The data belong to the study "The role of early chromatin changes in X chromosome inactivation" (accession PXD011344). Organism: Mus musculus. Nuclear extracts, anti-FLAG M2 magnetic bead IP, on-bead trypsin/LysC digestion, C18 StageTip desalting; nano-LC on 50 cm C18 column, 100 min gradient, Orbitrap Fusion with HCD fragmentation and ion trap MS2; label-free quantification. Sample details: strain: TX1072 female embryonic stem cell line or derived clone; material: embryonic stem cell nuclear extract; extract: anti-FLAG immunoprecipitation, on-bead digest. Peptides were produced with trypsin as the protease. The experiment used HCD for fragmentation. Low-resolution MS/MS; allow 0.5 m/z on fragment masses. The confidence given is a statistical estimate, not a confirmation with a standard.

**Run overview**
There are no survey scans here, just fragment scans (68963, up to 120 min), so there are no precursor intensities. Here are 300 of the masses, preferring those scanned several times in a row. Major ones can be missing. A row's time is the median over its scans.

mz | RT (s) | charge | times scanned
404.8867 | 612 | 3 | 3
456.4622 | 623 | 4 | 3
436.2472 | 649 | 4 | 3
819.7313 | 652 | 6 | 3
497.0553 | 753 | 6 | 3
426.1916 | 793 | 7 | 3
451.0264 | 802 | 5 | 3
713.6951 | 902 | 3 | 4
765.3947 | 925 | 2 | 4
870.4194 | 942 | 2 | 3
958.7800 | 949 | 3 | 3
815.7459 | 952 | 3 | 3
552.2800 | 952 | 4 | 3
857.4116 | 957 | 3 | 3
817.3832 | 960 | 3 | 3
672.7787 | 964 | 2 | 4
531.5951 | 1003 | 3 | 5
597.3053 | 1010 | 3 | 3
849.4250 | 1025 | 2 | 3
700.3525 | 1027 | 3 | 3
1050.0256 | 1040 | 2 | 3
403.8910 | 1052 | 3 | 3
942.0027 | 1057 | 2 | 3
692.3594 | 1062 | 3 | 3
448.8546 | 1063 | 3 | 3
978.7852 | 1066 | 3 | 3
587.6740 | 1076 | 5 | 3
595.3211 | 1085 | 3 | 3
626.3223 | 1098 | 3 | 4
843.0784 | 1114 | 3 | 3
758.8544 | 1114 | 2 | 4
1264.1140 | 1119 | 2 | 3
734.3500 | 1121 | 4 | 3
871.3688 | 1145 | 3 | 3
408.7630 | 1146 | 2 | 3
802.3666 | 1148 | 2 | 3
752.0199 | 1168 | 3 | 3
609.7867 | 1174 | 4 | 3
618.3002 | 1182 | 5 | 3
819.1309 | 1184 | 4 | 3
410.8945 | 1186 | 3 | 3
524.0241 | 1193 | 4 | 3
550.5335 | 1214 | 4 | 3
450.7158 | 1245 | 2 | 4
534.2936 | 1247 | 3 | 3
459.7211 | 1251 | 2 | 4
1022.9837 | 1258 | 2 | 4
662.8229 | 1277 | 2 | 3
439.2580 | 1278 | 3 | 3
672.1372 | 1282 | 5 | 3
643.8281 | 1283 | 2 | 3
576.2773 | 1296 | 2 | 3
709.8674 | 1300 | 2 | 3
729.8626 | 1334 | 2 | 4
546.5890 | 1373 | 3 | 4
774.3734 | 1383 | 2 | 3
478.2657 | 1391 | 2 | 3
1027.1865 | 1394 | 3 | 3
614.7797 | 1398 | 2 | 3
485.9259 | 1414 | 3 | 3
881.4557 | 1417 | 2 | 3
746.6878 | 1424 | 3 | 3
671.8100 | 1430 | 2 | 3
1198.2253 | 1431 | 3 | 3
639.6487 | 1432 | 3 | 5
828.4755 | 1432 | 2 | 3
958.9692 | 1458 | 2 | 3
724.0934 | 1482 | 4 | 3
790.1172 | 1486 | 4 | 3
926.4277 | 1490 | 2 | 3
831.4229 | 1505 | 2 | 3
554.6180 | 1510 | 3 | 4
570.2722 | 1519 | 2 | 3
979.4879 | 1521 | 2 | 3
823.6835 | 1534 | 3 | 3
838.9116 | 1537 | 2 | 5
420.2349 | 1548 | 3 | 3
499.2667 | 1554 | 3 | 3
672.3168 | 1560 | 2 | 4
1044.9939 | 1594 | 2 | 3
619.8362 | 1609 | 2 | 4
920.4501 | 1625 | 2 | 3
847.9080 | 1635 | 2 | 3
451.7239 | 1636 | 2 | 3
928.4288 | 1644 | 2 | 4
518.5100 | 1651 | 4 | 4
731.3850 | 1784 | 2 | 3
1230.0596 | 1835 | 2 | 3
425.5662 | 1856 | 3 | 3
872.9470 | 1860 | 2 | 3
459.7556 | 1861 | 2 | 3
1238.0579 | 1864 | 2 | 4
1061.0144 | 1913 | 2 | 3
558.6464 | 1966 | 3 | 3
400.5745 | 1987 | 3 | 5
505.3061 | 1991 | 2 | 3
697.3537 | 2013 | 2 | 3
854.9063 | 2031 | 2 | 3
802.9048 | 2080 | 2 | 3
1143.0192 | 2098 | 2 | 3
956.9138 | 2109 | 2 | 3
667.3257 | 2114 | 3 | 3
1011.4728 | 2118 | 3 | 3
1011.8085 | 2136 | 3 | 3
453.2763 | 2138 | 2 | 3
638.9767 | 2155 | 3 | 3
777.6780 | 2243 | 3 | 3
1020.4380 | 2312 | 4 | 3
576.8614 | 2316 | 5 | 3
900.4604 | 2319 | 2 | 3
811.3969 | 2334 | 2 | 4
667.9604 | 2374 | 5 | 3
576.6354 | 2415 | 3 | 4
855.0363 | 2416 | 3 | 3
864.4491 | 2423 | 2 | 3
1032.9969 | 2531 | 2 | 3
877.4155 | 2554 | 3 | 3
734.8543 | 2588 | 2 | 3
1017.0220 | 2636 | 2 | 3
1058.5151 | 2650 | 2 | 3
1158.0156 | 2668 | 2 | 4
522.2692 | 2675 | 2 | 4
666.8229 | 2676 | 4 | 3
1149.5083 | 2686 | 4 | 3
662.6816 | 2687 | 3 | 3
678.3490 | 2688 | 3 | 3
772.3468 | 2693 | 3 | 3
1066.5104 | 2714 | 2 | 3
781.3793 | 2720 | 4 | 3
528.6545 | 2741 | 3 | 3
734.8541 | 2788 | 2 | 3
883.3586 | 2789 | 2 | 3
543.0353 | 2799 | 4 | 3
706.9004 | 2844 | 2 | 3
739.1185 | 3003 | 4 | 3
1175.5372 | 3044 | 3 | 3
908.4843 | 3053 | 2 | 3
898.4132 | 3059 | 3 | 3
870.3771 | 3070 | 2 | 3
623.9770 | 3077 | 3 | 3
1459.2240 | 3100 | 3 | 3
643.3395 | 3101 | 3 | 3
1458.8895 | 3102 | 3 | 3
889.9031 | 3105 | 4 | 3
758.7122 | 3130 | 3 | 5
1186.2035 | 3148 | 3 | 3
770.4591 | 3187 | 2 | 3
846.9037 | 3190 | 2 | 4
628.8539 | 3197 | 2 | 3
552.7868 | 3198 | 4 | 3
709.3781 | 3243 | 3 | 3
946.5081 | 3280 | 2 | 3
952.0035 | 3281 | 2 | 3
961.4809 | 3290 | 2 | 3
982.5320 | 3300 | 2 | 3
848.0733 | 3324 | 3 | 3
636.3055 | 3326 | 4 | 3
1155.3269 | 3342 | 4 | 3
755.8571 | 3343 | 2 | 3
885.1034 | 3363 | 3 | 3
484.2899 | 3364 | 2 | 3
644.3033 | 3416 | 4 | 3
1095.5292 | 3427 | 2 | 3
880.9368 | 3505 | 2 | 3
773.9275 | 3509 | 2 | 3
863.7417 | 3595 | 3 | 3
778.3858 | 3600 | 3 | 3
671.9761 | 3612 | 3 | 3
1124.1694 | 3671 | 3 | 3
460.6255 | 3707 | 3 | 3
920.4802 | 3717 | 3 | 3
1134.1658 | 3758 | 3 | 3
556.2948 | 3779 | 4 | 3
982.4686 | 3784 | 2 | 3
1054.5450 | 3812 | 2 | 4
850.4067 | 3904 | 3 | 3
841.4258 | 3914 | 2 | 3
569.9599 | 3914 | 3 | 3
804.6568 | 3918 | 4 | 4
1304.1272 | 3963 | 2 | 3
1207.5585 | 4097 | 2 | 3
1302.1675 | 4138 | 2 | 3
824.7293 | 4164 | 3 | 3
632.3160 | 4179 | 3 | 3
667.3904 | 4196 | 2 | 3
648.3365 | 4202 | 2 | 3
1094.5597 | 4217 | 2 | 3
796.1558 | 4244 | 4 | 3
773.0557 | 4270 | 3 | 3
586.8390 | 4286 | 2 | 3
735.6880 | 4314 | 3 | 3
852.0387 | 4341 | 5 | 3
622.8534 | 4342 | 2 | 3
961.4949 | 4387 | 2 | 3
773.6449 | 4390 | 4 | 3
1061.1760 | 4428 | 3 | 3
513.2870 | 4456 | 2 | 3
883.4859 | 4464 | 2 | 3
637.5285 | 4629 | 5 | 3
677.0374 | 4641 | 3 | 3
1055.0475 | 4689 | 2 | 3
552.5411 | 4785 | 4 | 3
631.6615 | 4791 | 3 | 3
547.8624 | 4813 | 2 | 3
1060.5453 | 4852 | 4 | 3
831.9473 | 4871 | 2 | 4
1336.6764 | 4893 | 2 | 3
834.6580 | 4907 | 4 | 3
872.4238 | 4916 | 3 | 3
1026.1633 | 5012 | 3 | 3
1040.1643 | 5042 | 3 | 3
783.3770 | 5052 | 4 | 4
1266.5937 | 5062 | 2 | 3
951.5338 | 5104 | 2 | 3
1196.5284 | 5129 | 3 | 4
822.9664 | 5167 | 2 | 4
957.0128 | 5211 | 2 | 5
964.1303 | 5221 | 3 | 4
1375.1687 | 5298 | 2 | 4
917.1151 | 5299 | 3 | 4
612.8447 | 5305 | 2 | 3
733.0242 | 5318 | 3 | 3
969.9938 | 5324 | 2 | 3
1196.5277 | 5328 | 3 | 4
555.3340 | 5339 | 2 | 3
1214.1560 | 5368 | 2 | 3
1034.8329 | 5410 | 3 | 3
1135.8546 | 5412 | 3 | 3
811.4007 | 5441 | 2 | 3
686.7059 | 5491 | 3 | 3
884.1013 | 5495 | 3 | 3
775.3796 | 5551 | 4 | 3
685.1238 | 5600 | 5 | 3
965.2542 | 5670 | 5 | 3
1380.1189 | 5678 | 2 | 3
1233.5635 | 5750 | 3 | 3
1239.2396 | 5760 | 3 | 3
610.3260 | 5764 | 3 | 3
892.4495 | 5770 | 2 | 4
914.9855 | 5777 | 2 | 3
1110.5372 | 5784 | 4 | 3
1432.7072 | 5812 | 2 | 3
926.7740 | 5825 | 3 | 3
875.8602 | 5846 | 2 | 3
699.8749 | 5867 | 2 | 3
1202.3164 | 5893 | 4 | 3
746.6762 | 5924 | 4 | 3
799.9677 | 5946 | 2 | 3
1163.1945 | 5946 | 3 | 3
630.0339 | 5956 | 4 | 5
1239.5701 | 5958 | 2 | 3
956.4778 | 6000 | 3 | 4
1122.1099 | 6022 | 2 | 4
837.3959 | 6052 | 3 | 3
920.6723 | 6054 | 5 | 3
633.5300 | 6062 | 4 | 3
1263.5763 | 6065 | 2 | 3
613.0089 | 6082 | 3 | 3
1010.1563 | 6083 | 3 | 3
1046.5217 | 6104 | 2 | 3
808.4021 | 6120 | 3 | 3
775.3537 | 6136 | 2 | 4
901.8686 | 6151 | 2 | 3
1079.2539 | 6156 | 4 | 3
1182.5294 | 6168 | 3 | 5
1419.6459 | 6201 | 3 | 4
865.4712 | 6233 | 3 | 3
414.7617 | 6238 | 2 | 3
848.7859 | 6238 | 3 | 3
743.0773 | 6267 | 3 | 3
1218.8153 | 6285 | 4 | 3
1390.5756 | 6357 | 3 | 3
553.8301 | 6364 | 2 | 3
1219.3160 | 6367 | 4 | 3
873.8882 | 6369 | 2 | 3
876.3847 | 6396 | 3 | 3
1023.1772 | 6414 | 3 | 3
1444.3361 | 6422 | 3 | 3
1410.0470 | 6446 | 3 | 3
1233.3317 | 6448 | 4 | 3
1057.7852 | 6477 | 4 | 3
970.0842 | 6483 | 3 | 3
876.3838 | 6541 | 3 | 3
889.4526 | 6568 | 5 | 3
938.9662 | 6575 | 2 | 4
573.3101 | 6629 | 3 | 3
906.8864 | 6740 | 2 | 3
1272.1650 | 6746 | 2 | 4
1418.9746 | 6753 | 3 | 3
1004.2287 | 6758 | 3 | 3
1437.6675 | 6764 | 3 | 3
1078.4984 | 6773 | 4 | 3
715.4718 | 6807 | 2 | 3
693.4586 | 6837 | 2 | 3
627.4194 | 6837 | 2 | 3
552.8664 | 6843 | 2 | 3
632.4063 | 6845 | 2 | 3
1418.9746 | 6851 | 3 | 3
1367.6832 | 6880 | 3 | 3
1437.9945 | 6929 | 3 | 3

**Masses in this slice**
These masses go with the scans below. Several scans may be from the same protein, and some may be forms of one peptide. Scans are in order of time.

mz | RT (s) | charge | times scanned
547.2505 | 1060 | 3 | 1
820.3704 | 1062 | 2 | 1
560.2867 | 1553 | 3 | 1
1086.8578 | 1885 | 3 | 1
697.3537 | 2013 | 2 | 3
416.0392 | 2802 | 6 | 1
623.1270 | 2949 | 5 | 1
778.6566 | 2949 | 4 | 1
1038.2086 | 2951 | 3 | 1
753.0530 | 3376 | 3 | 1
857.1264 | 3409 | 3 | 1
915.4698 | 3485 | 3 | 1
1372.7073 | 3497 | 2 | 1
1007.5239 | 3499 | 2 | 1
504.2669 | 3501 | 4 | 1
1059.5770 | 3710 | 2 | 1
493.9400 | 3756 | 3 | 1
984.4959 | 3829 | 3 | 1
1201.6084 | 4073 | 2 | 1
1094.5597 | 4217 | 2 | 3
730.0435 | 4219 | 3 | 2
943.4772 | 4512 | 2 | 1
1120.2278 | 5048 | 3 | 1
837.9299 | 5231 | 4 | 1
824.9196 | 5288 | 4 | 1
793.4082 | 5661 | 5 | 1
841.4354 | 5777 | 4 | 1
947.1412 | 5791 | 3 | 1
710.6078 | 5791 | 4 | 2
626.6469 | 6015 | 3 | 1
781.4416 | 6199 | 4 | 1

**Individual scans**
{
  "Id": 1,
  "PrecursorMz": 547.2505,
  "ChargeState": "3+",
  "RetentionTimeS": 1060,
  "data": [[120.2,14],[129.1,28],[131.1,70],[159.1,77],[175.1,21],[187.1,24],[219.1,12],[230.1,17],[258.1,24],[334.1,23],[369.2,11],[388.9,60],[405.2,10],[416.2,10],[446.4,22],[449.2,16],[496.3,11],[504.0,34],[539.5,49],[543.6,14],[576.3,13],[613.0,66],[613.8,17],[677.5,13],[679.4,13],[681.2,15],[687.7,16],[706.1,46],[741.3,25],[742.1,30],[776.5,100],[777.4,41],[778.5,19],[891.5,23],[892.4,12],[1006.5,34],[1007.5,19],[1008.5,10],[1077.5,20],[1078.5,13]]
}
Peak annotations: y1 at 175.1 | y6 at 679.4 | y7 at 776.5 | y7^2 at 388.9 | y8 at 891.5 | y8^2 at 446.4 | y9 at 1006.5 | y9^2 at 504.0 | y10 at 1077.5 | y10^2 at 539.5 | y11^2 at 613.0 | y12^2 at 677.5 | y13^2 at 706.1 | y14^2 at 741.3 | b2 at 159.1 | b3 at 230.1 | b5 at 416.2 | a2 at 131.1 | y5 or b12^2 at 576.3 | imm(F) at 120.2 | y7 13C at 777.4 | y8 13C at 892.4 | y9 13C at 1007.5 | y10 13C at 1078.5
Possible peptides:
1) SAAGEFADDPCSSVKR 99%
Protein: Catenin alpha-1 (Ctnna1, P26231)

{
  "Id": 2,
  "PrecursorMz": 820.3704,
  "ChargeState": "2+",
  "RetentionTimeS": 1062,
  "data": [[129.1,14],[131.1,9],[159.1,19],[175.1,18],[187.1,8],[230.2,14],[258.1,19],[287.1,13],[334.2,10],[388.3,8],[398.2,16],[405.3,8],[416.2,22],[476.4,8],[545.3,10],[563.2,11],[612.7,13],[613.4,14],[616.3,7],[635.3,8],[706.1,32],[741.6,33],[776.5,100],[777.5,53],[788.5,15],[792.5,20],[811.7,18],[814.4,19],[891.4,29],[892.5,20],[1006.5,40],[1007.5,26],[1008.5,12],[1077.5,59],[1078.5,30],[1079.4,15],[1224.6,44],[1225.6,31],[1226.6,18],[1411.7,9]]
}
Same neutral mass as scan 1, in a different charge state and at about the same time. Shared peaks include scan 1's y1, y7, y8, y9, y10, y11^2, y13^2 and y14^2.
Peak annotations: y1 at 175.1 | y7 at 776.5 | y8 at 891.4 | y9 at 1006.5 | y10 at 1077.5 | y11 at 1224.6 | y11^2 at 612.7 | y13^2 at 706.1 | y14^2 at 741.6 | b2 at 159.1 | b3 at 230.2 | b4 at 287.1 | b5 at 416.2 | b6 at 563.2 | b5-H2O at 398.2 | b6-H2O at 545.3 | b7-H2O at 616.3 | a2 at 131.1 | a5 at 388.3 | y7 13C at 777.5 | y8 13C at 892.5 | y9 13C at 1007.5 | y10 13C at 1078.5 | y11 13C at 1225.6
Possible peptides:
1) SAAGEFADDPCSSVKR 99%
Protein: Catenin alpha-1 (Ctnna1, P26231)

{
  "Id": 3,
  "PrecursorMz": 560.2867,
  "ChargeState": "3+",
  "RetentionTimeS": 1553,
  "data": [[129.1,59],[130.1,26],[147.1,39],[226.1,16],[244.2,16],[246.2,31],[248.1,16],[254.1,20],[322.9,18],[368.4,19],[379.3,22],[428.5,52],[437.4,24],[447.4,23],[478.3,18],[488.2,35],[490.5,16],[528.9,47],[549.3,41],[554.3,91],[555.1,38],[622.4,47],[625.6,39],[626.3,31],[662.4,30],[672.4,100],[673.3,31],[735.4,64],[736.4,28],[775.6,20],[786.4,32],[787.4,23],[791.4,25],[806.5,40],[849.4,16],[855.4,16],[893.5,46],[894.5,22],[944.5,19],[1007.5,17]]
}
Peak annotations: y1 at 147.1 | y2 at 248.1 | y3 at 379.3 | y4^2 at 254.1 | y5 at 622.4 | y6 at 735.4 | y7 at 806.5 | y8 at 893.5 | y8^2 at 447.4 | y9 at 1007.5 | y14^2 at 775.6 | b4 at 488.2 | b6 at 672.4 | b7 at 786.4 | b8^2 at 437.4 | b9 at 944.5 | y1-H2O at 129.1 | b8-H2O at 855.4 | y6^2 or y10-H2O^3 at 368.4 | parent-H2O^3 at 554.3 | b6 13C at 673.3 | y6 13C at 736.4 | y8 13C at 894.5
Possible peptides:
1) ERSDALNSAIDKMTK 99%
Protein: Catenin alpha-1 (Ctnna1, P26231)

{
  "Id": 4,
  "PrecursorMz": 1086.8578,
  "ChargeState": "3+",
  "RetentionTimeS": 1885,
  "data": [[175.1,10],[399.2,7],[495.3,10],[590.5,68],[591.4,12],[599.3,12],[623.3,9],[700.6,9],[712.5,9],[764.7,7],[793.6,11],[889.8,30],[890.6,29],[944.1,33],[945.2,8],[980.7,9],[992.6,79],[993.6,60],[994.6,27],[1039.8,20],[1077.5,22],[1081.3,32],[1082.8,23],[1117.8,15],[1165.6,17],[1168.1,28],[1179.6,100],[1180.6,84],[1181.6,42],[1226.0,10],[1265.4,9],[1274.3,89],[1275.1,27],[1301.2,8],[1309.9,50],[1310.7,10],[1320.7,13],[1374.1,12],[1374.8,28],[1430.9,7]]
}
Peak annotations: y1 at 175.1 | y5 at 623.3 | y12 at 1320.7 | y17^2 at 944.1 | y20^2 at 1117.8 | y21^2 at 1168.1 | y22^2 at 1226.0 | y23^2 at 1274.3 | y24^2 at 1309.9 | y25^2 at 1374.1 | y27^3 at 992.6 | b8 at 712.5 | b6-NH3 at 495.3 | parent-H2O^3 at 1081.3
Possible peptides:
1) GGGLNLEAPDTPLHPTRPDSVSSSYSSHSHR 90%
Protein: Protein transport protein Sec16A (Sec16a, E9QAT4)

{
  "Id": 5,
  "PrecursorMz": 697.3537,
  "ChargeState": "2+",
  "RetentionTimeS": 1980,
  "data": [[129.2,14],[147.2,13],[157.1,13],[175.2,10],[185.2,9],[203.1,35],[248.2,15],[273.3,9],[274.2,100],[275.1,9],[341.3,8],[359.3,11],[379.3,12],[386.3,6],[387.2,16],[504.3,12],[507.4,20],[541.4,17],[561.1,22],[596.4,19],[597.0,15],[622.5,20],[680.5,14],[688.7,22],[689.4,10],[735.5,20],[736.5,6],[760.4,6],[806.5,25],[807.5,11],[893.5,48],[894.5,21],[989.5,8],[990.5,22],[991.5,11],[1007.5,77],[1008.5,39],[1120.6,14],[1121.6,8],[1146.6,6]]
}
Compared with scan 3, this peptide measures about 285.15 Da lighter. Shared peaks include that scan's y1, y2, y3, y5, y6, y7, y8 and y9. Shifted by that mass: scan 3's b4 to 203.1 (b2 here), b6 to 387.2 (b4 here).
Peak annotations: y1 at 147.2 | y2 at 248.2 | y3 at 379.3 | y4 at 507.4 | y5 at 622.5 | y6 at 735.5 | y7 at 806.5 | y8 at 893.5 | y9 at 1007.5 | y9^2 at 504.3 | y10 at 1120.6 | y10^2 at 561.1 | y11^2 at 596.4 | b2 at 203.1 | b3 at 274.2 | b4 at 387.2 | b11 at 1146.6 | y1-H2O at 129.2 | y9-H2O at 989.5 | y9-NH3 at 990.5 | b2-H2O at 185.2 | a2 at 175.2 | a4 at 359.3 | parent-H2O^2 at 688.7 | y6 13C at 736.5 | y7 13C at 807.5 | y8 13C at 894.5 | y9-NH3 13C at 991.5 | y9 13C at 1008.5 | y10 13C at 1121.6
Possible peptides:
1) SDALNSAIDKMTK 99%
Protein: Catenin alpha-1 (Ctnna1, P26231)

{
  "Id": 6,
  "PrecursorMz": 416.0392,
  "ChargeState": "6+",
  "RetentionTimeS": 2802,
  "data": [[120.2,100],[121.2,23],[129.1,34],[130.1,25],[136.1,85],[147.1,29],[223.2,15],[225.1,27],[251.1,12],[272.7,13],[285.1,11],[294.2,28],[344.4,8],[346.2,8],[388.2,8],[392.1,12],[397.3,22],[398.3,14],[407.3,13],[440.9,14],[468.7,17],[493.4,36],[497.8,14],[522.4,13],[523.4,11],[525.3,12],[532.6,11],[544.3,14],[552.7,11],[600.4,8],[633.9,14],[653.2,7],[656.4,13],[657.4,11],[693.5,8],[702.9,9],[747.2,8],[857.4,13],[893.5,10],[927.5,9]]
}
Peak annotations: y1 at 147.1 | y2 at 294.2 | y3 at 407.3 | y4 at 544.3 | y4^2 at 272.7 | y5^2 at 346.2 | y7 at 893.5 | y17^3 at 653.2 | b12^2 at 702.9 | y1-H2O at 129.1 | imm(F) at 120.2 | imm(Y) at 136.1
Possible peptides:
1) FYSHMVRPGDLTGHSDFHLFK 99%
Protein: Eukaryotic translation initiation factor 4E type 2 (Eif4e2, Q8BMB3)

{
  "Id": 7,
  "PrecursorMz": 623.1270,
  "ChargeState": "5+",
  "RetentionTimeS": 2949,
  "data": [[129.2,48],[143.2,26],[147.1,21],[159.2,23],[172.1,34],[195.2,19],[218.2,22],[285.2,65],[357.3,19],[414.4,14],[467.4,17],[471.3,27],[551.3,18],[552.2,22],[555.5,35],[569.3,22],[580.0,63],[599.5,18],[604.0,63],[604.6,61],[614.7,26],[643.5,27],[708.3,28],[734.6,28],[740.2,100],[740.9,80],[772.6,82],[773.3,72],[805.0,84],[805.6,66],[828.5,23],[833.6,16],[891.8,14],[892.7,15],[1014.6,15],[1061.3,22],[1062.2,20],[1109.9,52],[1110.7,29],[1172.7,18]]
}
Peak annotations: y1 at 147.1 | y2 at 218.2 | y4 at 414.4 | y5 at 471.3 | y6 at 599.5 | y7^2 at 357.3 | y8 at 828.5 | y9 at 1014.6 | y11 at 1172.7 | y12^2 at 643.5 | y16^2 at 891.8 | y19^2 at 1061.3 | y20^2 at 1109.9 | y20^3 at 740.2 | y21^3 at 772.6 | y22^3 at 805.0 | b2 at 172.1 | b3 at 285.2 | b3^2 at 143.2 | y1-H2O at 129.2 | b7-H2O at 569.3 | imm(W) at 159.2
Possible peptides:
1) NGIAGSSLPPPPIKHNMDIGTWDNKGPVAK 99%
Protein: YTH domain-containing family protein 2 (Ythdf2, Q91YT7)

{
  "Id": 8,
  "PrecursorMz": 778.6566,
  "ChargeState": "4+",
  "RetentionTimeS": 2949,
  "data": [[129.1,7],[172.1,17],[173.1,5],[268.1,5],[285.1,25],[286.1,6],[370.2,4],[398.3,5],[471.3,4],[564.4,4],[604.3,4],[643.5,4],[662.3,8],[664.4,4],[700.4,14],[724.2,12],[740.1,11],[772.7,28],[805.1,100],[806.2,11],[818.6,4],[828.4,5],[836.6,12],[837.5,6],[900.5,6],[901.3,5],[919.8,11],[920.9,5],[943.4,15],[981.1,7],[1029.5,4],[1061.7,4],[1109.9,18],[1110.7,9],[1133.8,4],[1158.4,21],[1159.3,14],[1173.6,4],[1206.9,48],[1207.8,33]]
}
The same neutral mass as scan 7, at another charge and at about the same time. Recurring here: that scan's b3, y5, y8, y12^2, y20^2, y20^3, y21^3 and y22^3.
Peak annotations: y5 at 471.3 | y8 at 828.4 | y12^2 at 643.5 | y20^2 at 1109.9 | y20^3 at 740.1 | y21^2 at 1158.4 | y21^3 at 772.7 | y22^2 at 1206.9 | y22^3 at 805.1 | y26^3 at 919.8 | y27^3 at 943.4 | y28^3 at 981.1 | b2 at 172.1 | b3 at 285.1 | b8 at 700.4 | y1-H2O at 129.1 | y23-H2O^3 at 836.6 | b3-NH3 at 268.1 | a13 at 1173.6
Possible peptides:
1) NGIAGSSLPPPPIKHNMDIGTWDNKGPVAK 90%
Protein: YTH domain-containing family protein 2 (Ythdf2, Q91YT7)

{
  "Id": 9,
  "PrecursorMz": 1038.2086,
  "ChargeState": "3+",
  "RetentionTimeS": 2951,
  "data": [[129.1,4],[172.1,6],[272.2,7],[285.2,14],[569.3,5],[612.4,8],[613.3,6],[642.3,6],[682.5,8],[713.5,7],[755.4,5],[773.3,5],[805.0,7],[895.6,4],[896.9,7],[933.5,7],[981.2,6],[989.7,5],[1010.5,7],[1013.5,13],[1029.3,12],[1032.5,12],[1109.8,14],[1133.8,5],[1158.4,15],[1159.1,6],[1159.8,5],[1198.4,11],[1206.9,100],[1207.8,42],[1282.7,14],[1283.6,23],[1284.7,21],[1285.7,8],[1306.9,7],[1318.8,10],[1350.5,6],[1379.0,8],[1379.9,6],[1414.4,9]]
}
Peak annotations: y7 at 713.5 | y20^2 at 1109.8 | y21^2 at 1158.4 | y22^2 at 1206.9 | y22^3 at 805.0 | y24^2 at 1306.9 | y25^2 at 1350.5 | y26^2 at 1379.0 | y27^2 at 1414.4 | y28^3 at 981.2 | b2 at 172.1 | b3 at 285.2 | y1-H2O at 129.1 | b7-H2O at 569.3 | b8-H2O at 682.5 | b22-H2O^2 at 1133.8
Possible peptides:
1) NGIAGSSLPPPPIKHNMDIGTWDNKGPVAK via the M+1 peak 90%
Protein: YTH domain-containing family protein 2 (Ythdf2, Q91YT7)

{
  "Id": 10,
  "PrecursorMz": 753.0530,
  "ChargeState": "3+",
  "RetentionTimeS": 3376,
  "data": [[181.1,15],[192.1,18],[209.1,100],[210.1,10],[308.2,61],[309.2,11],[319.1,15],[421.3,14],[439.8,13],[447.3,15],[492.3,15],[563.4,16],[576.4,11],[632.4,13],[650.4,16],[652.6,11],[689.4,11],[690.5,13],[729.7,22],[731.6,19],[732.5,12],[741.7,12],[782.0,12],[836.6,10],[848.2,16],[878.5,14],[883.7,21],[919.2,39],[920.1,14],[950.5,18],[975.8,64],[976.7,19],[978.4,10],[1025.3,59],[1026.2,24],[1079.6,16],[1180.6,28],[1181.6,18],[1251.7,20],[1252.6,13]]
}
Peak annotations: y3 at 319.1 | y4 at 447.3 | y5 at 576.4 | y6 at 689.4 | y7 at 836.6 | y8 at 950.5 | y9 at 1079.6 | y10 at 1180.6 | y11 at 1251.7 | y12^2 at 690.5 | y15^2 at 848.2 | y16^2 at 883.7 | y17^2 at 919.2 | y18^2 at 975.8 | y19^2 at 1025.3 | y20^3 at 729.7 | b2 at 209.1 | b3 at 308.2 | b4 at 421.3 | b5 at 492.3 | b6 at 563.4 | b7 at 650.4 | b9 at 878.5 | b9^2 at 439.8 | b7-H2O at 632.4 | a2 at 181.1 | y10 13C at 1181.6 | y11 13C at 1252.6
Possible peptides:
1) AHVLAASVEQATENFLEKGDK 99%
Protein: Catenin alpha-1 (Ctnna1, P26231)

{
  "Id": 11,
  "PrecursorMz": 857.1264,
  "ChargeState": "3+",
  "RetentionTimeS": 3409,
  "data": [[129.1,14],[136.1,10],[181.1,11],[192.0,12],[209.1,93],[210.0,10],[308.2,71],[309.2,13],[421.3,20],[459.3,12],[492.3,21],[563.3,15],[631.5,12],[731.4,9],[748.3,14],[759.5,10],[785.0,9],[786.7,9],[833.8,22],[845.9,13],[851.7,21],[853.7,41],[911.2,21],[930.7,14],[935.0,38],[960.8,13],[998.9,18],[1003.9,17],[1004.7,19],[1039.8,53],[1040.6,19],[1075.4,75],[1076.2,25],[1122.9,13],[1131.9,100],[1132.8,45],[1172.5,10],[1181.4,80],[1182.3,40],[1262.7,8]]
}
Against scan 10, the neutral mass is about 312.22 Da heavier. The peaks in common include that scan's b2, b3, b4, b5 and b6. Shifted by that mass, divided by the ion's charge: scan 10's y3 to 631.5 (y6 here), y4 to 759.5 (y7 here), y8 to 1262.7 (y11 here), y15^2 to 1003.9 (y18^2 here), y16^2 to 1039.8 (y19^2 here).
Peak annotations: y4 at 459.3 | y6 at 631.5 | y7 at 759.5 | y11 at 1262.7 | y16^2 at 911.2 | y17^2 at 960.8 | y18^2 at 1003.9 | y19^2 at 1039.8 | y20^2 at 1075.4 | y21^2 at 1131.9 | y22^2 at 1181.4 | y23^3 at 833.8 | b2 at 209.1 | b3 at 308.2 | b4 at 421.3 | b5 at 492.3 | b6 at 563.3 | b19^2 at 998.9 | y1-H2O at 129.1 | b8-H2O at 731.4 | a2 at 181.1 | b15^2 or b22^3 at 785.0
Possible peptides:
1) AHVLAASVEQATENFLEKGDKIAK 99%
Protein: Catenin alpha-1 (Ctnna1, P26231)

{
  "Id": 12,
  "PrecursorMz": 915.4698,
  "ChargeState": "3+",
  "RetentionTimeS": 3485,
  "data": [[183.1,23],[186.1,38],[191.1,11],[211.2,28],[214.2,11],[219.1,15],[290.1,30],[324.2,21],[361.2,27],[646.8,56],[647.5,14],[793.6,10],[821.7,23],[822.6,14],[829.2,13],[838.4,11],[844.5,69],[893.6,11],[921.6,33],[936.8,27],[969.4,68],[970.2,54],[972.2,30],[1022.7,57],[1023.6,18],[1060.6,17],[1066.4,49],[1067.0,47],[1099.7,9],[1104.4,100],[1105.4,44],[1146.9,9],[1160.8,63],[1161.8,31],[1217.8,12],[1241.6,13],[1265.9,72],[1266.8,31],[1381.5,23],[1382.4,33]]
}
Peak annotations: y2 at 290.1 | y3 at 361.2 | y15^2 at 829.2 | y17^2 at 936.8 | y18^2 at 972.2 | y19^2 at 1022.7 | y20^2 at 1104.4 | y21^2 at 1160.8 | y22^2 at 1217.8 | y23^2 at 1265.9 | y23^3 at 844.5 | b2 at 214.2 | a2 at 186.1 | y16^2 or y8 at 893.6
Possible peptides:
1) NVPILYTASQACLQHPDVAAYKAN[+0.9840]R 80%
2) NVPILYTASQ[+0.9840]ACLQHPDVAAYKANR 5%
The doubt is over which residue is modified.
Protein: Catenin alpha-1 (Ctnna1, P26231)

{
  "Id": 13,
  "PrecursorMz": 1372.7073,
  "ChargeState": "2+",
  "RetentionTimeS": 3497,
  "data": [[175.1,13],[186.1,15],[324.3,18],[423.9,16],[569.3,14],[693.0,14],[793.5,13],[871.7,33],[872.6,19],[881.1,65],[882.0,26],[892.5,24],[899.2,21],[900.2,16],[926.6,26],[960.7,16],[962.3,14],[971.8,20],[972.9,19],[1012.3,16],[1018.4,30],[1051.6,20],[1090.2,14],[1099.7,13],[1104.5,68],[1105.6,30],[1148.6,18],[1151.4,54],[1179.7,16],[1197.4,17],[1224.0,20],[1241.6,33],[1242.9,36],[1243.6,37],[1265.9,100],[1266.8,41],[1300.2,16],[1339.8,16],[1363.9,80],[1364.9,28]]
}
Peak annotations: y1 at 175.1 | y7 at 793.5 | y8 at 892.5 | y10 at 1104.5 | y11 at 1241.6 | y18^2 at 971.8 | y23^2 at 1265.9 | b17^2 at 926.6 | b12-H2O at 1243.6 | a2 at 186.1 | y10 13C at 1105.6
Possible peptides:
1) NVPILYTASQACLQHPDVAAYKANR via the M+1 peak 90%
Protein: Catenin alpha-1 (Ctnna1, P26231)

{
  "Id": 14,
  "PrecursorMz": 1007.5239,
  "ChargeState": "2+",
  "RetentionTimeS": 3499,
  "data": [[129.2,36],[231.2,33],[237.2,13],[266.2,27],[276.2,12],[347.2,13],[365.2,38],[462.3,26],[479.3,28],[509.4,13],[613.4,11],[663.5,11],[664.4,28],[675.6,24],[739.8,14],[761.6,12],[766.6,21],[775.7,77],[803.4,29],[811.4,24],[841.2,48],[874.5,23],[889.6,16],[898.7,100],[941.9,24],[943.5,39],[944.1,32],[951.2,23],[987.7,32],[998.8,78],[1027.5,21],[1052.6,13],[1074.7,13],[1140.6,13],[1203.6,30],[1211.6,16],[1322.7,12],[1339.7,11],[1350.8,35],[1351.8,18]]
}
Peak annotations: y6 at 664.4 | y7 at 811.4 | y9 at 1027.5 | y10 at 1140.6 | y11 at 1211.6 | y12 at 1339.7 | y17^2 at 943.5 | b2 at 266.2 | b3 at 365.2 | b4 at 479.3 | b6 at 675.6 | b7 at 803.4 | b8 at 874.5 | b9 at 987.7 | b10 at 1074.7 | b11 at 1203.6 | b12 at 1350.8 | b14^2 at 775.7 | b15^2 at 841.2 | b16^2 at 898.7 | y12-NH3 at 1322.7 | b3-H2O at 347.2 | b4-NH3 at 462.3 | parent-H2O^2 at 998.8 | b12 13C at 1351.8
Possible peptides:
1) KHVNPVQALSEFKAMDSI 99%
Protein: Catenin alpha-1 (Ctnna1, P26231)

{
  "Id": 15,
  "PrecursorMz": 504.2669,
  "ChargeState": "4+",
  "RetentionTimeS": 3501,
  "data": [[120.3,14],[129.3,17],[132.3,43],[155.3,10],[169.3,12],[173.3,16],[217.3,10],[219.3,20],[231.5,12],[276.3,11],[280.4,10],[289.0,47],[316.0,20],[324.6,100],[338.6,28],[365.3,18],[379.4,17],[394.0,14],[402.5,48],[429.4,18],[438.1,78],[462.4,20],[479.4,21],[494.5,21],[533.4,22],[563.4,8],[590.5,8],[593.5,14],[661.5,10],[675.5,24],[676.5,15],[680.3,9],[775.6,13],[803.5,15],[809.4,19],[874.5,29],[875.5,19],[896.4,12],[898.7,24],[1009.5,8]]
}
Same neutral mass as scan 14, at another charge and at about the same time. Shared peaks include scan 14's b3, b4, b6, b7, b8, b14^2 and b16^2.
Peak annotations: y1 at 132.3 | y2 at 219.3 | b3 at 365.3 | b4 at 479.4 | b5^2 at 289.0 | b6 at 675.5 | b6^2 at 338.6 | b7 at 803.5 | b7^2 at 402.5 | b8 at 874.5 | b8^2 at 438.1 | b9^2 at 494.5 | b14^2 at 775.6 | b16^2 at 898.7 | y9-H2O at 1009.5 | y12-H2O^2 at 661.5 | b4-NH3 at 462.4 | b11-H2O^2 or b16-H2O^3 at 593.5 | b8 13C at 875.5
Possible peptides:
1) KHVNPVQALSEFKAMDSI 99%
Protein: Catenin alpha-1 (Ctnna1, P26231)

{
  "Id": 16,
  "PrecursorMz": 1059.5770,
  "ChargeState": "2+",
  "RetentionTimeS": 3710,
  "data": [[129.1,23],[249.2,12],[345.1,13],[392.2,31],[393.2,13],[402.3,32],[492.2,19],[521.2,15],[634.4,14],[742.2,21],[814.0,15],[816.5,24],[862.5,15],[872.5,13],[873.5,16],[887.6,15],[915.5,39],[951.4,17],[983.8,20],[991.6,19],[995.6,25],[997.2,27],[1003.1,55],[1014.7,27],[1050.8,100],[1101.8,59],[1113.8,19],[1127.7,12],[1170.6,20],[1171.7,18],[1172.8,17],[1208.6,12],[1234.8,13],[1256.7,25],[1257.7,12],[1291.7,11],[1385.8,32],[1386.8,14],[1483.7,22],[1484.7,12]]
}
Peak annotations: y3 at 402.3 | y7 at 816.5 | y8 at 915.5 | y9 at 1014.7 | y10 at 1127.7 | y11 at 1256.7 | y12 at 1385.8 | y14^2 at 814.0 | y15^2 at 887.6 | y16^2 at 951.4 | b3 at 345.1 | b4 at 492.2 | b7 at 862.5 | b8 at 991.6 | y1-H2O at 129.1 | parent-H2O^2 at 1050.8 | y11 13C at 1257.7 | y12 13C at 1386.8
Possible peptides:
1) ESQFLKEELVVAVEDVRK 99%
Protein: Catenin alpha-1 (Ctnna1, P26231)

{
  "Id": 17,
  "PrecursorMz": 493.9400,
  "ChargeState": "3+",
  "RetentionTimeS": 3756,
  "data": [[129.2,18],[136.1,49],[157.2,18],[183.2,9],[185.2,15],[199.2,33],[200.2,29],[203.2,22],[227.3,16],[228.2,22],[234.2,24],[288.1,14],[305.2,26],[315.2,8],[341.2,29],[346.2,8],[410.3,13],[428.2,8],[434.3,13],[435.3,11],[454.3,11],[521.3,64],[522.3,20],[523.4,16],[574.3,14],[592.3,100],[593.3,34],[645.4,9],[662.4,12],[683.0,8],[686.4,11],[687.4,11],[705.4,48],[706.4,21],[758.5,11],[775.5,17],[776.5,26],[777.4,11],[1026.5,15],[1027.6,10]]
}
Peak annotations: y2 at 234.2 | y3 at 305.2 | y4 at 434.3 | y5 at 521.3 | y6 at 592.3 | y7 at 705.4 | y8 at 776.5 | y10 at 1026.5 | b2 at 227.3 | b3 at 341.2 | b4 at 454.3 | b7 at 775.5 | y1-H2O at 129.2 | y6-H2O at 574.3 | b6-H2O at 686.4 | a2 at 199.2 | b6-NH3 or y7-H2O at 687.4 | y8-H2O or b7-NH3 at 758.5 | imm(Y) at 136.1 | y5 13C at 522.3 | y6 13C at 593.3 | y7 13C at 706.4 | y8 13C at 777.4 | y10 13C at 1027.6
Possible peptides:
1) IINISYALASEASK 99%
Protein: Isoform 2 of Pleckstrin homology domain-containing family A member 7 (Plekha7, Q3UIL6-2) (or a close relative)

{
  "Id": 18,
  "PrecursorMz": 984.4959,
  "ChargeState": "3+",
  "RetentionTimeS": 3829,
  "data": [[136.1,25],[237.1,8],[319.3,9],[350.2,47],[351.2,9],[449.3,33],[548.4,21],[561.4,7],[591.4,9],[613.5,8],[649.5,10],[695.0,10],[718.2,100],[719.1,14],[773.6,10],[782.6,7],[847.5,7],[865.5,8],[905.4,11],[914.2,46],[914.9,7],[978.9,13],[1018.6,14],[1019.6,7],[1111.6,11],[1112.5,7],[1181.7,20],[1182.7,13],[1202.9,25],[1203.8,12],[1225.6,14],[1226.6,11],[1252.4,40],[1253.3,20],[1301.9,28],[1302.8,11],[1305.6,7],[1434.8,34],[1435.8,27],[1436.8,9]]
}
Peak annotations: y3 at 319.3 | y5 at 561.4 | y9 at 1018.6 | y10 at 1181.7 | y10^2 at 591.4 | y13 at 1434.8 | y13^2 at 718.2 | y14^2 at 782.6 | y21^2 at 1202.9 | y22^2 at 1252.4 | y23^2 at 1301.9 | y24^3 at 914.2 | b3 at 350.2 | b4 at 449.3 | b5 at 548.4 | b6 at 649.5 | b8 at 865.5 | b10 at 1111.6 | b11 at 1225.6 | b11^2 at 613.5 | b12^2 at 695.0 | y14-H2O^2 at 773.6 | b8-H2O at 847.5 | imm(Y) at 136.1 | b3 13C at 351.2 | y9 13C at 1019.6 | b10 13C at 1112.5 | y10 13C at 1182.7 | b11 13C at 1226.6 | y13 13C at 1435.8
Possible peptides:
1) VIHVVTSEMDNYEPGVYTEKVLEATK 99%
Protein: Catenin alpha-1 (Ctnna1, P26231)

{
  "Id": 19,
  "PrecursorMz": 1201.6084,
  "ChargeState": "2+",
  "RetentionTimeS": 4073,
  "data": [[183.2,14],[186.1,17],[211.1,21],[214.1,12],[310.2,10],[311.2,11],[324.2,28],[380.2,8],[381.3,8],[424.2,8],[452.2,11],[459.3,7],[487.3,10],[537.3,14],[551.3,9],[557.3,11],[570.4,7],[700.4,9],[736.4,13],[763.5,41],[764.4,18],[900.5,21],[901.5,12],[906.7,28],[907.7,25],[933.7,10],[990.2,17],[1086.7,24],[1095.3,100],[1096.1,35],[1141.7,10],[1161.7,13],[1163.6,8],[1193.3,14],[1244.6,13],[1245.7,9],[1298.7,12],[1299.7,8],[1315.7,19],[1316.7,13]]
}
Peak annotations: y2 at 310.2 | y3 at 381.3 | y4 at 452.2 | y5 at 551.3 | y7 at 763.5 | y8 at 900.5 | y10 at 1141.7 | y11 at 1244.6 | y12 at 1315.7 | y17^2 at 933.7 | y18^2 at 990.2 | y20^2 at 1095.3 | b2 at 214.1 | b3 at 311.2 | b4 at 424.2 | b5 at 537.3 | b6 at 700.4 | y12-NH3 at 1298.7 | a2 at 186.1 | y7 13C at 764.4 | y8 13C at 901.5 | y11 13C at 1245.7 | y12-NH3 13C at 1299.7 | y12 13C at 1316.7
Possible peptides:
1) NVPILYTASQACLQHPDVAAYK 99%
Protein: Catenin alpha-1 (Ctnna1, P26231)

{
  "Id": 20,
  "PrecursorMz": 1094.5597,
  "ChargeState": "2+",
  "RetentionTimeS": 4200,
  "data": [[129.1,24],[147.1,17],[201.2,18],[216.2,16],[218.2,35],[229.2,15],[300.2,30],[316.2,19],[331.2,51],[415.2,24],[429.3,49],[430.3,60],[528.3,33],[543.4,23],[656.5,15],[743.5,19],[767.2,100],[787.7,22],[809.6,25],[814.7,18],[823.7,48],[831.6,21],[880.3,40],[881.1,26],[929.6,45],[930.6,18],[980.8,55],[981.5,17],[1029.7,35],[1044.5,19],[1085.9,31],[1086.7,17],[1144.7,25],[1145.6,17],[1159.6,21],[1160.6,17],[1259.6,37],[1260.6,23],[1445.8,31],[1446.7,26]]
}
Peak annotations: y1 at 147.1 | y2 at 218.2 | y3 at 331.2 | y4 at 430.3 | y5 at 543.4 | y6 at 656.5 | y10 at 1029.7 | y11 at 1144.7 | y12 at 1259.6 | y13 at 1445.8 | y14^2 at 787.7 | y18^2 at 980.8 | b2 at 229.2 | b3 at 300.2 | b4 at 429.3 | b5 at 528.3 | b7 at 743.5 | b8 at 929.6 | b9 at 1044.5 | b10 at 1159.6 | b14^2 at 767.2 | b15^2 at 823.7 | y1-H2O at 129.1 | a2 or y2-NH3 at 201.2 | b16^2 or y16^2 at 880.3 | parent-H2O^2 at 1085.9 | b8 13C at 930.6 | y11 13C at 1145.6 | b10 13C at 1160.6 | y12 13C at 1260.6 | y13 13C at 1446.7
Possible peptides:
1) LDAEVSKWDDSGNDIIVLAK 99%
Protein: Catenin alpha-1 (Ctnna1, P26231)

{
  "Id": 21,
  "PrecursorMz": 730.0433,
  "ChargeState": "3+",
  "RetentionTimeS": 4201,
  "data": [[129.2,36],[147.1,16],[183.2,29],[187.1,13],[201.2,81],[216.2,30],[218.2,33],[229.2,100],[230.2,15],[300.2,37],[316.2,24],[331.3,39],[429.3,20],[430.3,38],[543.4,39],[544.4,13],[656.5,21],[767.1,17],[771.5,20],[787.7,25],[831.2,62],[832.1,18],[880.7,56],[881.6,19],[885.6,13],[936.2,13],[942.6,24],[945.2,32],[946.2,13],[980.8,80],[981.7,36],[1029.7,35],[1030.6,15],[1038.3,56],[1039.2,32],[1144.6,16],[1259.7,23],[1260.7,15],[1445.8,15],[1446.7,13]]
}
Same neutral mass as scan 20, at another charge and at about the same time. The peaks in common include that scan's y5, y6, y10, y11, y12, y13, y14^2 and y18^2.
Peak annotations: y1 at 147.1 | y2 at 218.2 | y3 at 331.3 | y4 at 430.3 | y5 at 543.4 | y6 at 656.5 | y7 at 771.5 | y8 at 885.6 | y9 at 942.6 | y10 at 1029.7 | y11 at 1144.6 | y12 at 1259.7 | y13 at 1445.8 | y14^2 at 787.7 | y15^2 at 831.2 | y16^2 at 880.7 | y17^2 at 945.2 | y18^2 at 980.8 | y19^2 at 1038.3 | b2 at 229.2 | b3 at 300.2 | b4 at 429.3 | b14^2 at 767.1 | y1-H2O at 129.2 | y17-H2O^2 at 936.2 | a2 at 201.2 | y5 13C at 544.4 | y10 13C at 1030.6 | y12 13C at 1260.7 | y13 13C at 1446.7
Possible peptides:
1) LDAEVSKWDDSGNDIIVLAK 99%
Protein: Catenin alpha-1 (Ctnna1, P26231)

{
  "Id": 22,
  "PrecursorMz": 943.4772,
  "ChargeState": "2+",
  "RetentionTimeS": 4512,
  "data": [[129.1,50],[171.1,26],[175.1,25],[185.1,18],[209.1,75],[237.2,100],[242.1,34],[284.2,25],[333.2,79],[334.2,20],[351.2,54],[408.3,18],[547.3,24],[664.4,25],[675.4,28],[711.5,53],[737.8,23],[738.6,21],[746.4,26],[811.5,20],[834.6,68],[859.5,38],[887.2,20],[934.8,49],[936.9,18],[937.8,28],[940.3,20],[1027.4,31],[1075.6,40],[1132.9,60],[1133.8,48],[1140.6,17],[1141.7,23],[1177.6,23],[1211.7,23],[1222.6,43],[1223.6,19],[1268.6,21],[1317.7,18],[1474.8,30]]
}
Compared with scan 14, this peptide measures about 128.09 Da lighter. The peaks in common include that scan's y6, y7, y9, y10 and y11. Moved by the same mass: scan 14's b3 to 237.2 (b2 here), b4 to 351.2 (b3 here), b6 to 547.3 (b5 here), b7 to 675.4 (b6 here), b8 to 746.4 (b7 here).
Peak annotations: y6 at 664.4 | y7 at 811.5 | y8 at 940.3 | y9 at 1027.4 | y10 at 1140.6 | y11 at 1211.7 | b2 at 237.2 | b3 at 351.2 | b5 at 547.3 | b6 at 675.4 | b7 at 746.4 | b8 at 859.5 | b10 at 1075.6 | b11 at 1222.6 | b13^2 at 711.5 | b15^2 at 834.6 | b3-H2O at 333.2 | a2 at 209.1 | parent-H2O^2 at 934.8 | b11 13C at 1223.6
Possible peptides:
1) HVNPVQALSEFKAMDSI 99%
Protein: Catenin alpha-1 (Ctnna1, P26231)

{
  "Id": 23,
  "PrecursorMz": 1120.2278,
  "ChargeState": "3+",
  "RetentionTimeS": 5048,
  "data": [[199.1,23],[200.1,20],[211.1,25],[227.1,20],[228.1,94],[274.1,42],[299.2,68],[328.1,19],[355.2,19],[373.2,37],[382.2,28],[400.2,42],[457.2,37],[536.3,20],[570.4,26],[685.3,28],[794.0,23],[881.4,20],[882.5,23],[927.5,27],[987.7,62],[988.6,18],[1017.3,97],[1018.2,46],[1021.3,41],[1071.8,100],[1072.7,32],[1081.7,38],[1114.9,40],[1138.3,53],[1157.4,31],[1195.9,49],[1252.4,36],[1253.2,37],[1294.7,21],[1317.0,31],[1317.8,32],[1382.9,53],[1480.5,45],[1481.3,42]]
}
Peak annotations: y3 at 373.2 | y17^2 at 1017.3 | y18^2 at 1081.7 | y19^2 at 1138.3 | y20^2 at 1195.9 | y21^2 at 1252.4 | y22^2 at 1317.0 | y25^2 at 1480.5 | b2 at 228.1 | b3 at 299.2 | b4 at 400.2 | b28^3 at 1071.8 | y3-H2O at 355.2 | y5-H2O at 570.4 | b2-NH3 at 211.1 | b4-H2O at 382.2
Possible peptides:
1) VQATPVMELDLEPQDYDLDISRELSKPEK 90%
Protein: Isoform 2 of Pleckstrin homology domain-containing family A member 7 (Plekha7, Q3UIL6-2) (or a close relative)

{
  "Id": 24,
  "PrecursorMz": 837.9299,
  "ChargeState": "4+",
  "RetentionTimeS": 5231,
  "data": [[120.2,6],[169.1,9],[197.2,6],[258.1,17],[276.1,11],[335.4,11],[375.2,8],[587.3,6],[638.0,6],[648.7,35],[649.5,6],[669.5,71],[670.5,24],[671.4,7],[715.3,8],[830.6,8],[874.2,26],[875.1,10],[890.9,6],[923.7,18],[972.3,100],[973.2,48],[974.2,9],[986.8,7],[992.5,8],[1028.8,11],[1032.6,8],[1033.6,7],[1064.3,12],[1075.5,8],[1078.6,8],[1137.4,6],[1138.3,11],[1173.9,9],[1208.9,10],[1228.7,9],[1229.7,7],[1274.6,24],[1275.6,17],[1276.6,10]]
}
Peak annotations: y6 at 669.5 | y6^2 at 335.4 | y9 at 1032.6 | y11 at 1228.7 | y15^2 at 830.6 | y17^2 at 923.7 | y18^2 at 972.3 | y18^3 at 648.7 | y19^2 at 1028.8 | y20^2 at 1064.3 | y23^2 at 1208.9 | y28^3 at 992.5 | b3 at 276.1 | b4 at 375.2 | b11 at 1075.5 | b3-H2O at 258.1 | y16^2 or b18^2 at 874.2 | b25-H2O^2 or b25-NH3^2 at 1274.6 | imm(F) at 120.2 | y6 13C at 670.5 | y11 13C at 1229.7
Possible peptides:
1) GSMVGPFQEAAFALPVSGMDKPVFTDPPVKTK 90%
Protein: Peptidyl-prolyl cis-trans isomerase NIMA-interacting 4 (Pin4, Q9CWW6)

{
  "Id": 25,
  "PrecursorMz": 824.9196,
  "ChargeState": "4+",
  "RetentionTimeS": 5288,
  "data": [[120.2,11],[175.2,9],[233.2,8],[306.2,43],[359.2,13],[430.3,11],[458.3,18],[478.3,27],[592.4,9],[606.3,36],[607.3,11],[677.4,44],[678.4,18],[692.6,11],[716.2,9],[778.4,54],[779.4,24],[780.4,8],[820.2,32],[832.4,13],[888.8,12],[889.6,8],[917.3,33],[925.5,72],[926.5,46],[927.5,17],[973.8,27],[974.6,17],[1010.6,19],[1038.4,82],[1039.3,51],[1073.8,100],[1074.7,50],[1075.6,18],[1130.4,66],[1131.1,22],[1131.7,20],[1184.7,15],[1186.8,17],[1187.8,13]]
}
Peak annotations: y1 at 175.2 | y2 at 306.2 | y4 at 478.3 | y5 at 606.3 | y6 at 677.4 | y7 at 778.4 | y8 at 925.5 | b3 at 359.2 | b4 at 458.3 | b10 at 1184.7 | b15^2 at 888.8 | b16^2 at 917.3 | b17^2 at 973.8 | b18^2 at 1038.4 | b18^3 at 692.6 | b19^2 at 1073.8 | b19^3 at 716.2 | b20^2 at 1130.4 | b21^2 at 1186.8 | a4 at 430.3 | imm(F) at 120.2 | y5 13C at 607.3 | y6 13C at 678.4 | y7 13C at 779.4 | y8 13C at 926.5
Possible peptides:
1) LMNVIEKEKVPYTDDGLEAIIFTAQGDMR 99%
Protein: Replication factor C subunit 2 (Rfc2, Q9WUK4)

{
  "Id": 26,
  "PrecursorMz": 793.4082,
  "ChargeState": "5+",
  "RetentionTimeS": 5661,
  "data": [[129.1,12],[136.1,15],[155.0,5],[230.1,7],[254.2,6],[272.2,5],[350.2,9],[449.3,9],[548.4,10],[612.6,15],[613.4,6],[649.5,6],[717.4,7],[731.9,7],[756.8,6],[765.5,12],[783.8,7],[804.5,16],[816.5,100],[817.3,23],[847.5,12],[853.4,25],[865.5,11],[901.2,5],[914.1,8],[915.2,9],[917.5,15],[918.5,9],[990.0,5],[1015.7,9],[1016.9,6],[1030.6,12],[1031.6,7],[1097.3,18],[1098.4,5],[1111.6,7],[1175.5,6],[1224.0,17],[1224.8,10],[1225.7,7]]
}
Compared with scan 18, the neutral mass is about 1011.54 Da heavier. Shared peaks include scan 18's b3, b4, b5, b6, b8 and b10. Shifted by that mass, divided by the ion's charge: scan 18's y10^2 to 1097.3 (y19^2 here), y13^2 to 1224.0 (y22^2 here).
Peak annotations: y2 at 272.2 | y6 at 717.4 | y7 at 804.5 | y8 at 917.5 | y9 at 1030.6 | y18^2 at 1015.7 | y19^2 at 1097.3 | y19^3 at 731.9 | y21^3 at 783.8 | y22^2 at 1224.0 | y22^3 at 816.5 | y26^3 at 990.0 | b3 at 350.2 | b4 at 449.3 | b5 at 548.4 | b6 at 649.5 | b8 at 865.5 | b10 at 1111.6 | y2-H2O at 254.2 | b8-H2O at 847.5 | y23-H2O^3 or y23-NH3^3 at 853.4 | imm(Y) at 136.1 | y8 13C at 918.5 | y9 13C at 1031.6
Possible peptides:
1) VIHVVTSEMDNYEPGVYTEKVLEATKLLSNTVMPR 99%
Protein: Catenin alpha-1 (Ctnna1, P26231)

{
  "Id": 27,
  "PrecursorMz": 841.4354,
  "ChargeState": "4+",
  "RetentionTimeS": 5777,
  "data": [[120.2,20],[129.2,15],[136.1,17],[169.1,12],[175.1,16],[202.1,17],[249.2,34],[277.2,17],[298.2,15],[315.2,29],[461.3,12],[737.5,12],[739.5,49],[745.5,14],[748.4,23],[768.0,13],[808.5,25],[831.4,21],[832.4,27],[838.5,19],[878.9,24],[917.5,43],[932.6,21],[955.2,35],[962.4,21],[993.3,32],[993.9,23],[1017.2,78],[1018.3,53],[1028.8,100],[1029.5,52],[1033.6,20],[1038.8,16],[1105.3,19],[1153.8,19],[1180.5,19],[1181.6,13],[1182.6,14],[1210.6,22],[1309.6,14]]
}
Peak annotations: y1 at 175.1 | y4 at 461.3 | y7 at 748.4 | y9 at 932.6 | y11 at 1182.6 | y20^2 at 1153.8 | y21^2 at 1210.6 | y23^3 at 878.9 | y24^3 at 917.5 | y25^3 at 955.2 | y26^3 at 993.3 | y27^3 at 1017.2 | b2 at 202.1 | b3 at 315.2 | b3-NH3 at 298.2 | a10 at 1029.5 | imm(Y) at 136.1
Possible peptides:
1) NSLADLDSQLQEQERIINISYALASEASKR 90%
Protein: Isoform 2 of Pleckstrin homology domain-containing family A member 7 (Plekha7, Q3UIL6-2) (or a close relative)

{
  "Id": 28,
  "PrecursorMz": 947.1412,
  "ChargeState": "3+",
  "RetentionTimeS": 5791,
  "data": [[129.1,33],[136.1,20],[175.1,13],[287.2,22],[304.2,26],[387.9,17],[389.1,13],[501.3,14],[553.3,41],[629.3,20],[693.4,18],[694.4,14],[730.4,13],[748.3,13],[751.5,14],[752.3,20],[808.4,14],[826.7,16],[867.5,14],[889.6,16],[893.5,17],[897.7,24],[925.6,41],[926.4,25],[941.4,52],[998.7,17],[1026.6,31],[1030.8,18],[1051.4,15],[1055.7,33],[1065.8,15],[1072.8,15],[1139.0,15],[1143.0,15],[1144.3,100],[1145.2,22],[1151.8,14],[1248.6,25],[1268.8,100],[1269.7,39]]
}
Peak annotations: y1 at 175.1 | y5 at 553.3 | y15^2 at 748.3 | y20^2 at 1055.7 | y24^2 at 1268.8 | b2 at 304.2 | b6 at 730.4 | b10^2 at 629.3 | b16^2 at 893.5 | b19^2 at 1051.4 | b21^2 at 1144.3 | b2-NH3 at 287.2 | parent-H2O^3 at 941.4
Possible peptides:
1) FRPSLEERLESIISGAALMADSSCTR 90%
Protein: Catenin alpha-1 (Ctnna1, P26231) (or a close relative)

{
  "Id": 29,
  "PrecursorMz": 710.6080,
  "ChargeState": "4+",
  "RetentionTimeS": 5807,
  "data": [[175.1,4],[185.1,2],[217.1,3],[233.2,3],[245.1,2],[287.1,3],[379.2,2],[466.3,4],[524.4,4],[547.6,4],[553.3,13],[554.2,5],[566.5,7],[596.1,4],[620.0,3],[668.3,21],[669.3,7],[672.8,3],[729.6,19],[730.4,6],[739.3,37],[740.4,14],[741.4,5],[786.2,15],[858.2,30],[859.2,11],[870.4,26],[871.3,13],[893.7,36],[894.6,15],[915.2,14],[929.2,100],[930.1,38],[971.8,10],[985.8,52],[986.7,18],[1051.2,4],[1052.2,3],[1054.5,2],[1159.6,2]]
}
The same neutral mass as scan 28, at another charge and at about the same time. The peaks in common include scan 28's b6, b16^2, b19^2, y1 and y5.
Peak annotations: y1 at 175.1 | y3 at 379.2 | y4 at 466.3 | y5 at 553.3 | y6 at 668.3 | y7 at 739.3 | y8 at 870.4 | y10 at 1054.5 | b6 at 730.4 | b11^2 at 672.8 | b12^2 at 729.6 | b13^2 at 786.2 | b15^2 at 858.2 | b16^2 at 893.7 | b17^2 at 929.2 | b18^2 at 985.8 | b19^2 at 1051.2 | b2-NH3 at 287.1 | y5 13C at 554.2 | y6 13C at 669.3 | y7 13C at 740.4 | y8 13C at 871.3
Possible peptides:
1) FRPSLEERLESIISGAALMADSSCTR 99%
Protein: Catenin alpha-1 (Ctnna1, P26231) (or a close relative)

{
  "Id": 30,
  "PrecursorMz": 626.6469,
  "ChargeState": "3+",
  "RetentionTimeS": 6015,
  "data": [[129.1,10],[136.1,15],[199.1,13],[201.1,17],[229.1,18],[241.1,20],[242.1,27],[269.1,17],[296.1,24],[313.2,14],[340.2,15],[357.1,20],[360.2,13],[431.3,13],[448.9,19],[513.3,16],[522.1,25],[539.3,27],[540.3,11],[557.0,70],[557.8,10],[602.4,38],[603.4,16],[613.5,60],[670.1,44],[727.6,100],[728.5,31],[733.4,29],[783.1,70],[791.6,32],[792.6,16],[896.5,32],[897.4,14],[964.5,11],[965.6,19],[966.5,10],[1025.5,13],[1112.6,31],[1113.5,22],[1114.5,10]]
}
Peak annotations: y9^2 at 557.0 | y10^2 at 613.5 | y11^2 at 670.1 | y12^2 at 727.6 | y13^2 at 791.6 | b3 at 296.1 | b5 at 539.3 | y1-H2O at 129.1 | y2-H2O at 242.1 | y13-H2O^2 at 783.1 | imm(Y) at 136.1 | b5 13C at 540.3
Possible peptides:
1) [-17.0265]-QALQDLLSEYM[+15.9949]NNVLK 90%
Protein: a variant or close relative of Catenin alpha-1 (Ctnna1, P26231)

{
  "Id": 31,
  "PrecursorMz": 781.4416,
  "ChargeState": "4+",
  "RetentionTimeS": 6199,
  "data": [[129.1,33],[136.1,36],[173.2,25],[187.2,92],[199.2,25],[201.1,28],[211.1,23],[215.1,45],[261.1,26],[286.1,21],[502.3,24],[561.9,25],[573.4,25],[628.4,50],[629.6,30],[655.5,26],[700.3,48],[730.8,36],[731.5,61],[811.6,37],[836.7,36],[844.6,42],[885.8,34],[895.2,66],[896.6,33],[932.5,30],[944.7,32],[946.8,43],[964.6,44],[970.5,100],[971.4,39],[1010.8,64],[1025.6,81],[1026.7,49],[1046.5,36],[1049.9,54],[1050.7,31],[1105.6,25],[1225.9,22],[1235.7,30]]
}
Peak annotations: y2 at 261.1 | y5 at 502.3 | y9 at 932.5 | y10 at 1046.5 | y11^2 at 573.4 | y14^2 at 730.8 | y16^2 at 844.6 | y17^2 at 895.2 | y18^2 at 944.7 | y20^2 at 1049.9 | y20^3 at 700.3 | y26^3 at 946.8 | y27^3 at 970.5 | b2 at 215.1 | b3 at 286.1 | b8 at 896.6 | b9 at 1025.6 | b10^2 at 561.9 | b11 at 1235.7 | y1-H2O at 129.1 | a2 at 187.2 | b10-NH3 or y21-NH3^2 at 1105.6 | b9 13C at 1026.7
Possible peptides:
1) TLAVERLLEPLVTQVTTLVNTNSKGPSNK 99%
Protein: Catenin alpha-1 (Ctnna1, P26231)

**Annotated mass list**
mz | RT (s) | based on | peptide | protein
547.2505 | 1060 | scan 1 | SAAGEFADDPCSSVKR | Ctnna1
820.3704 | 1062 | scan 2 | SAAGEFADDPCSSVKR | Ctnna1
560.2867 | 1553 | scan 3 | ERSDALNSAIDKMTK | Ctnna1
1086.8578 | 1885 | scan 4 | GGGLNLEAPDTPLHPTRPDSVSSSYSSHSHR | Sec16a
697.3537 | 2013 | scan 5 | SDALNSAIDKMTK | Ctnna1
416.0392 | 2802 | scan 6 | FYSHMVRPGDLTGHSDFHLFK | Eif4e2
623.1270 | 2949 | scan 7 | NGIAGSSLPPPPIKHNMDIGTWDNKGPVAK | Ythdf2
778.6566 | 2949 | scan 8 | NGIAGSSLPPPPIKHNMDIGTWDNKGPVAK | Ythdf2
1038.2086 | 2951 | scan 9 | NGIAGSSLPPPPIKHNMDIGTWDNKGPVAK via the M+1 peak | Ythdf2
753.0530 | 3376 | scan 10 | AHVLAASVEQATENFLEKGDK | Ctnna1
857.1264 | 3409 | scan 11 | AHVLAASVEQATENFLEKGDKIAK | Ctnna1
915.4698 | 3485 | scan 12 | NVPILYTASQACLQHPDVAAYKAN[+0.9840]R (site uncertain) | Ctnna1
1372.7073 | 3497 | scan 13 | NVPILYTASQACLQHPDVAAYKANR via the M+1 peak | Ctnna1
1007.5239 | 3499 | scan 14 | KHVNPVQALSEFKAMDSI | Ctnna1
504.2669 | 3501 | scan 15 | KHVNPVQALSEFKAMDSI | Ctnna1
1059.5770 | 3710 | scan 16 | ESQFLKEELVVAVEDVRK | Ctnna1
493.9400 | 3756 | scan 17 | IINISYALASEASK | Plekha7 (or a close relative)
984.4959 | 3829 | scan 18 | VIHVVTSEMDNYEPGVYTEKVLEATK | Ctnna1
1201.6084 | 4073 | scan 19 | NVPILYTASQACLQHPDVAAYK | Ctnna1
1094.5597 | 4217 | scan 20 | LDAEVSKWDDSGNDIIVLAK | Ctnna1
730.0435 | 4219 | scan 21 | LDAEVSKWDDSGNDIIVLAK | Ctnna1
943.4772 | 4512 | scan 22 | HVNPVQALSEFKAMDSI | Ctnna1
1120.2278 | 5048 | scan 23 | VQATPVMELDLEPQDYDLDISRELSKPEK | Plekha7 (or a close relative)
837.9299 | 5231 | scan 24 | GSMVGPFQEAAFALPVSGMDKPVFTDPPVKTK | Pin4
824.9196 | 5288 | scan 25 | LMNVIEKEKVPYTDDGLEAIIFTAQGDMR | Rfc2
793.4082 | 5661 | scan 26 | VIHVVTSEMDNYEPGVYTEKVLEATKLLSNTVMPR | Ctnna1
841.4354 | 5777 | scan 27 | NSLADLDSQLQEQERIINISYALASEASKR | Plekha7 (or a close relative)
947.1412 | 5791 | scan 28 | FRPSLEERLESIISGAALMADSSCTR | Ctnna1 (or a close relative)
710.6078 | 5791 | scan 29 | FRPSLEERLESIISGAALMADSSCTR | Ctnna1 (or a close relative)
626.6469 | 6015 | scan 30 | [-17.0265]-QALQDLLSEYM[+15.9949]NNVLK | a variant or close relative of Ctnna1
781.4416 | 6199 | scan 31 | TLAVERLLEPLVTQVTTLVNTNSKGPSNK | Ctnna1

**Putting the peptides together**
- Scans 1, 2, 3, 5, 10, 11, 12, 13, 14, 15, 16, 18, 19, 20, 21, 22, 26, 28, 29, 30 and 31: 16 peptides of Catenin alpha-1 (Ctnna1, P26231) or of its close relatives.
- Scans 17, 23 and 27: 3 peptides of Isoform 2 of Pleckstrin homology domain-containing family A member 7 (Plekha7, Q3UIL6-2). These scans cover residues 1146-1174 and 1225-1254 of its 1266 residues. Each could also come from a close relative.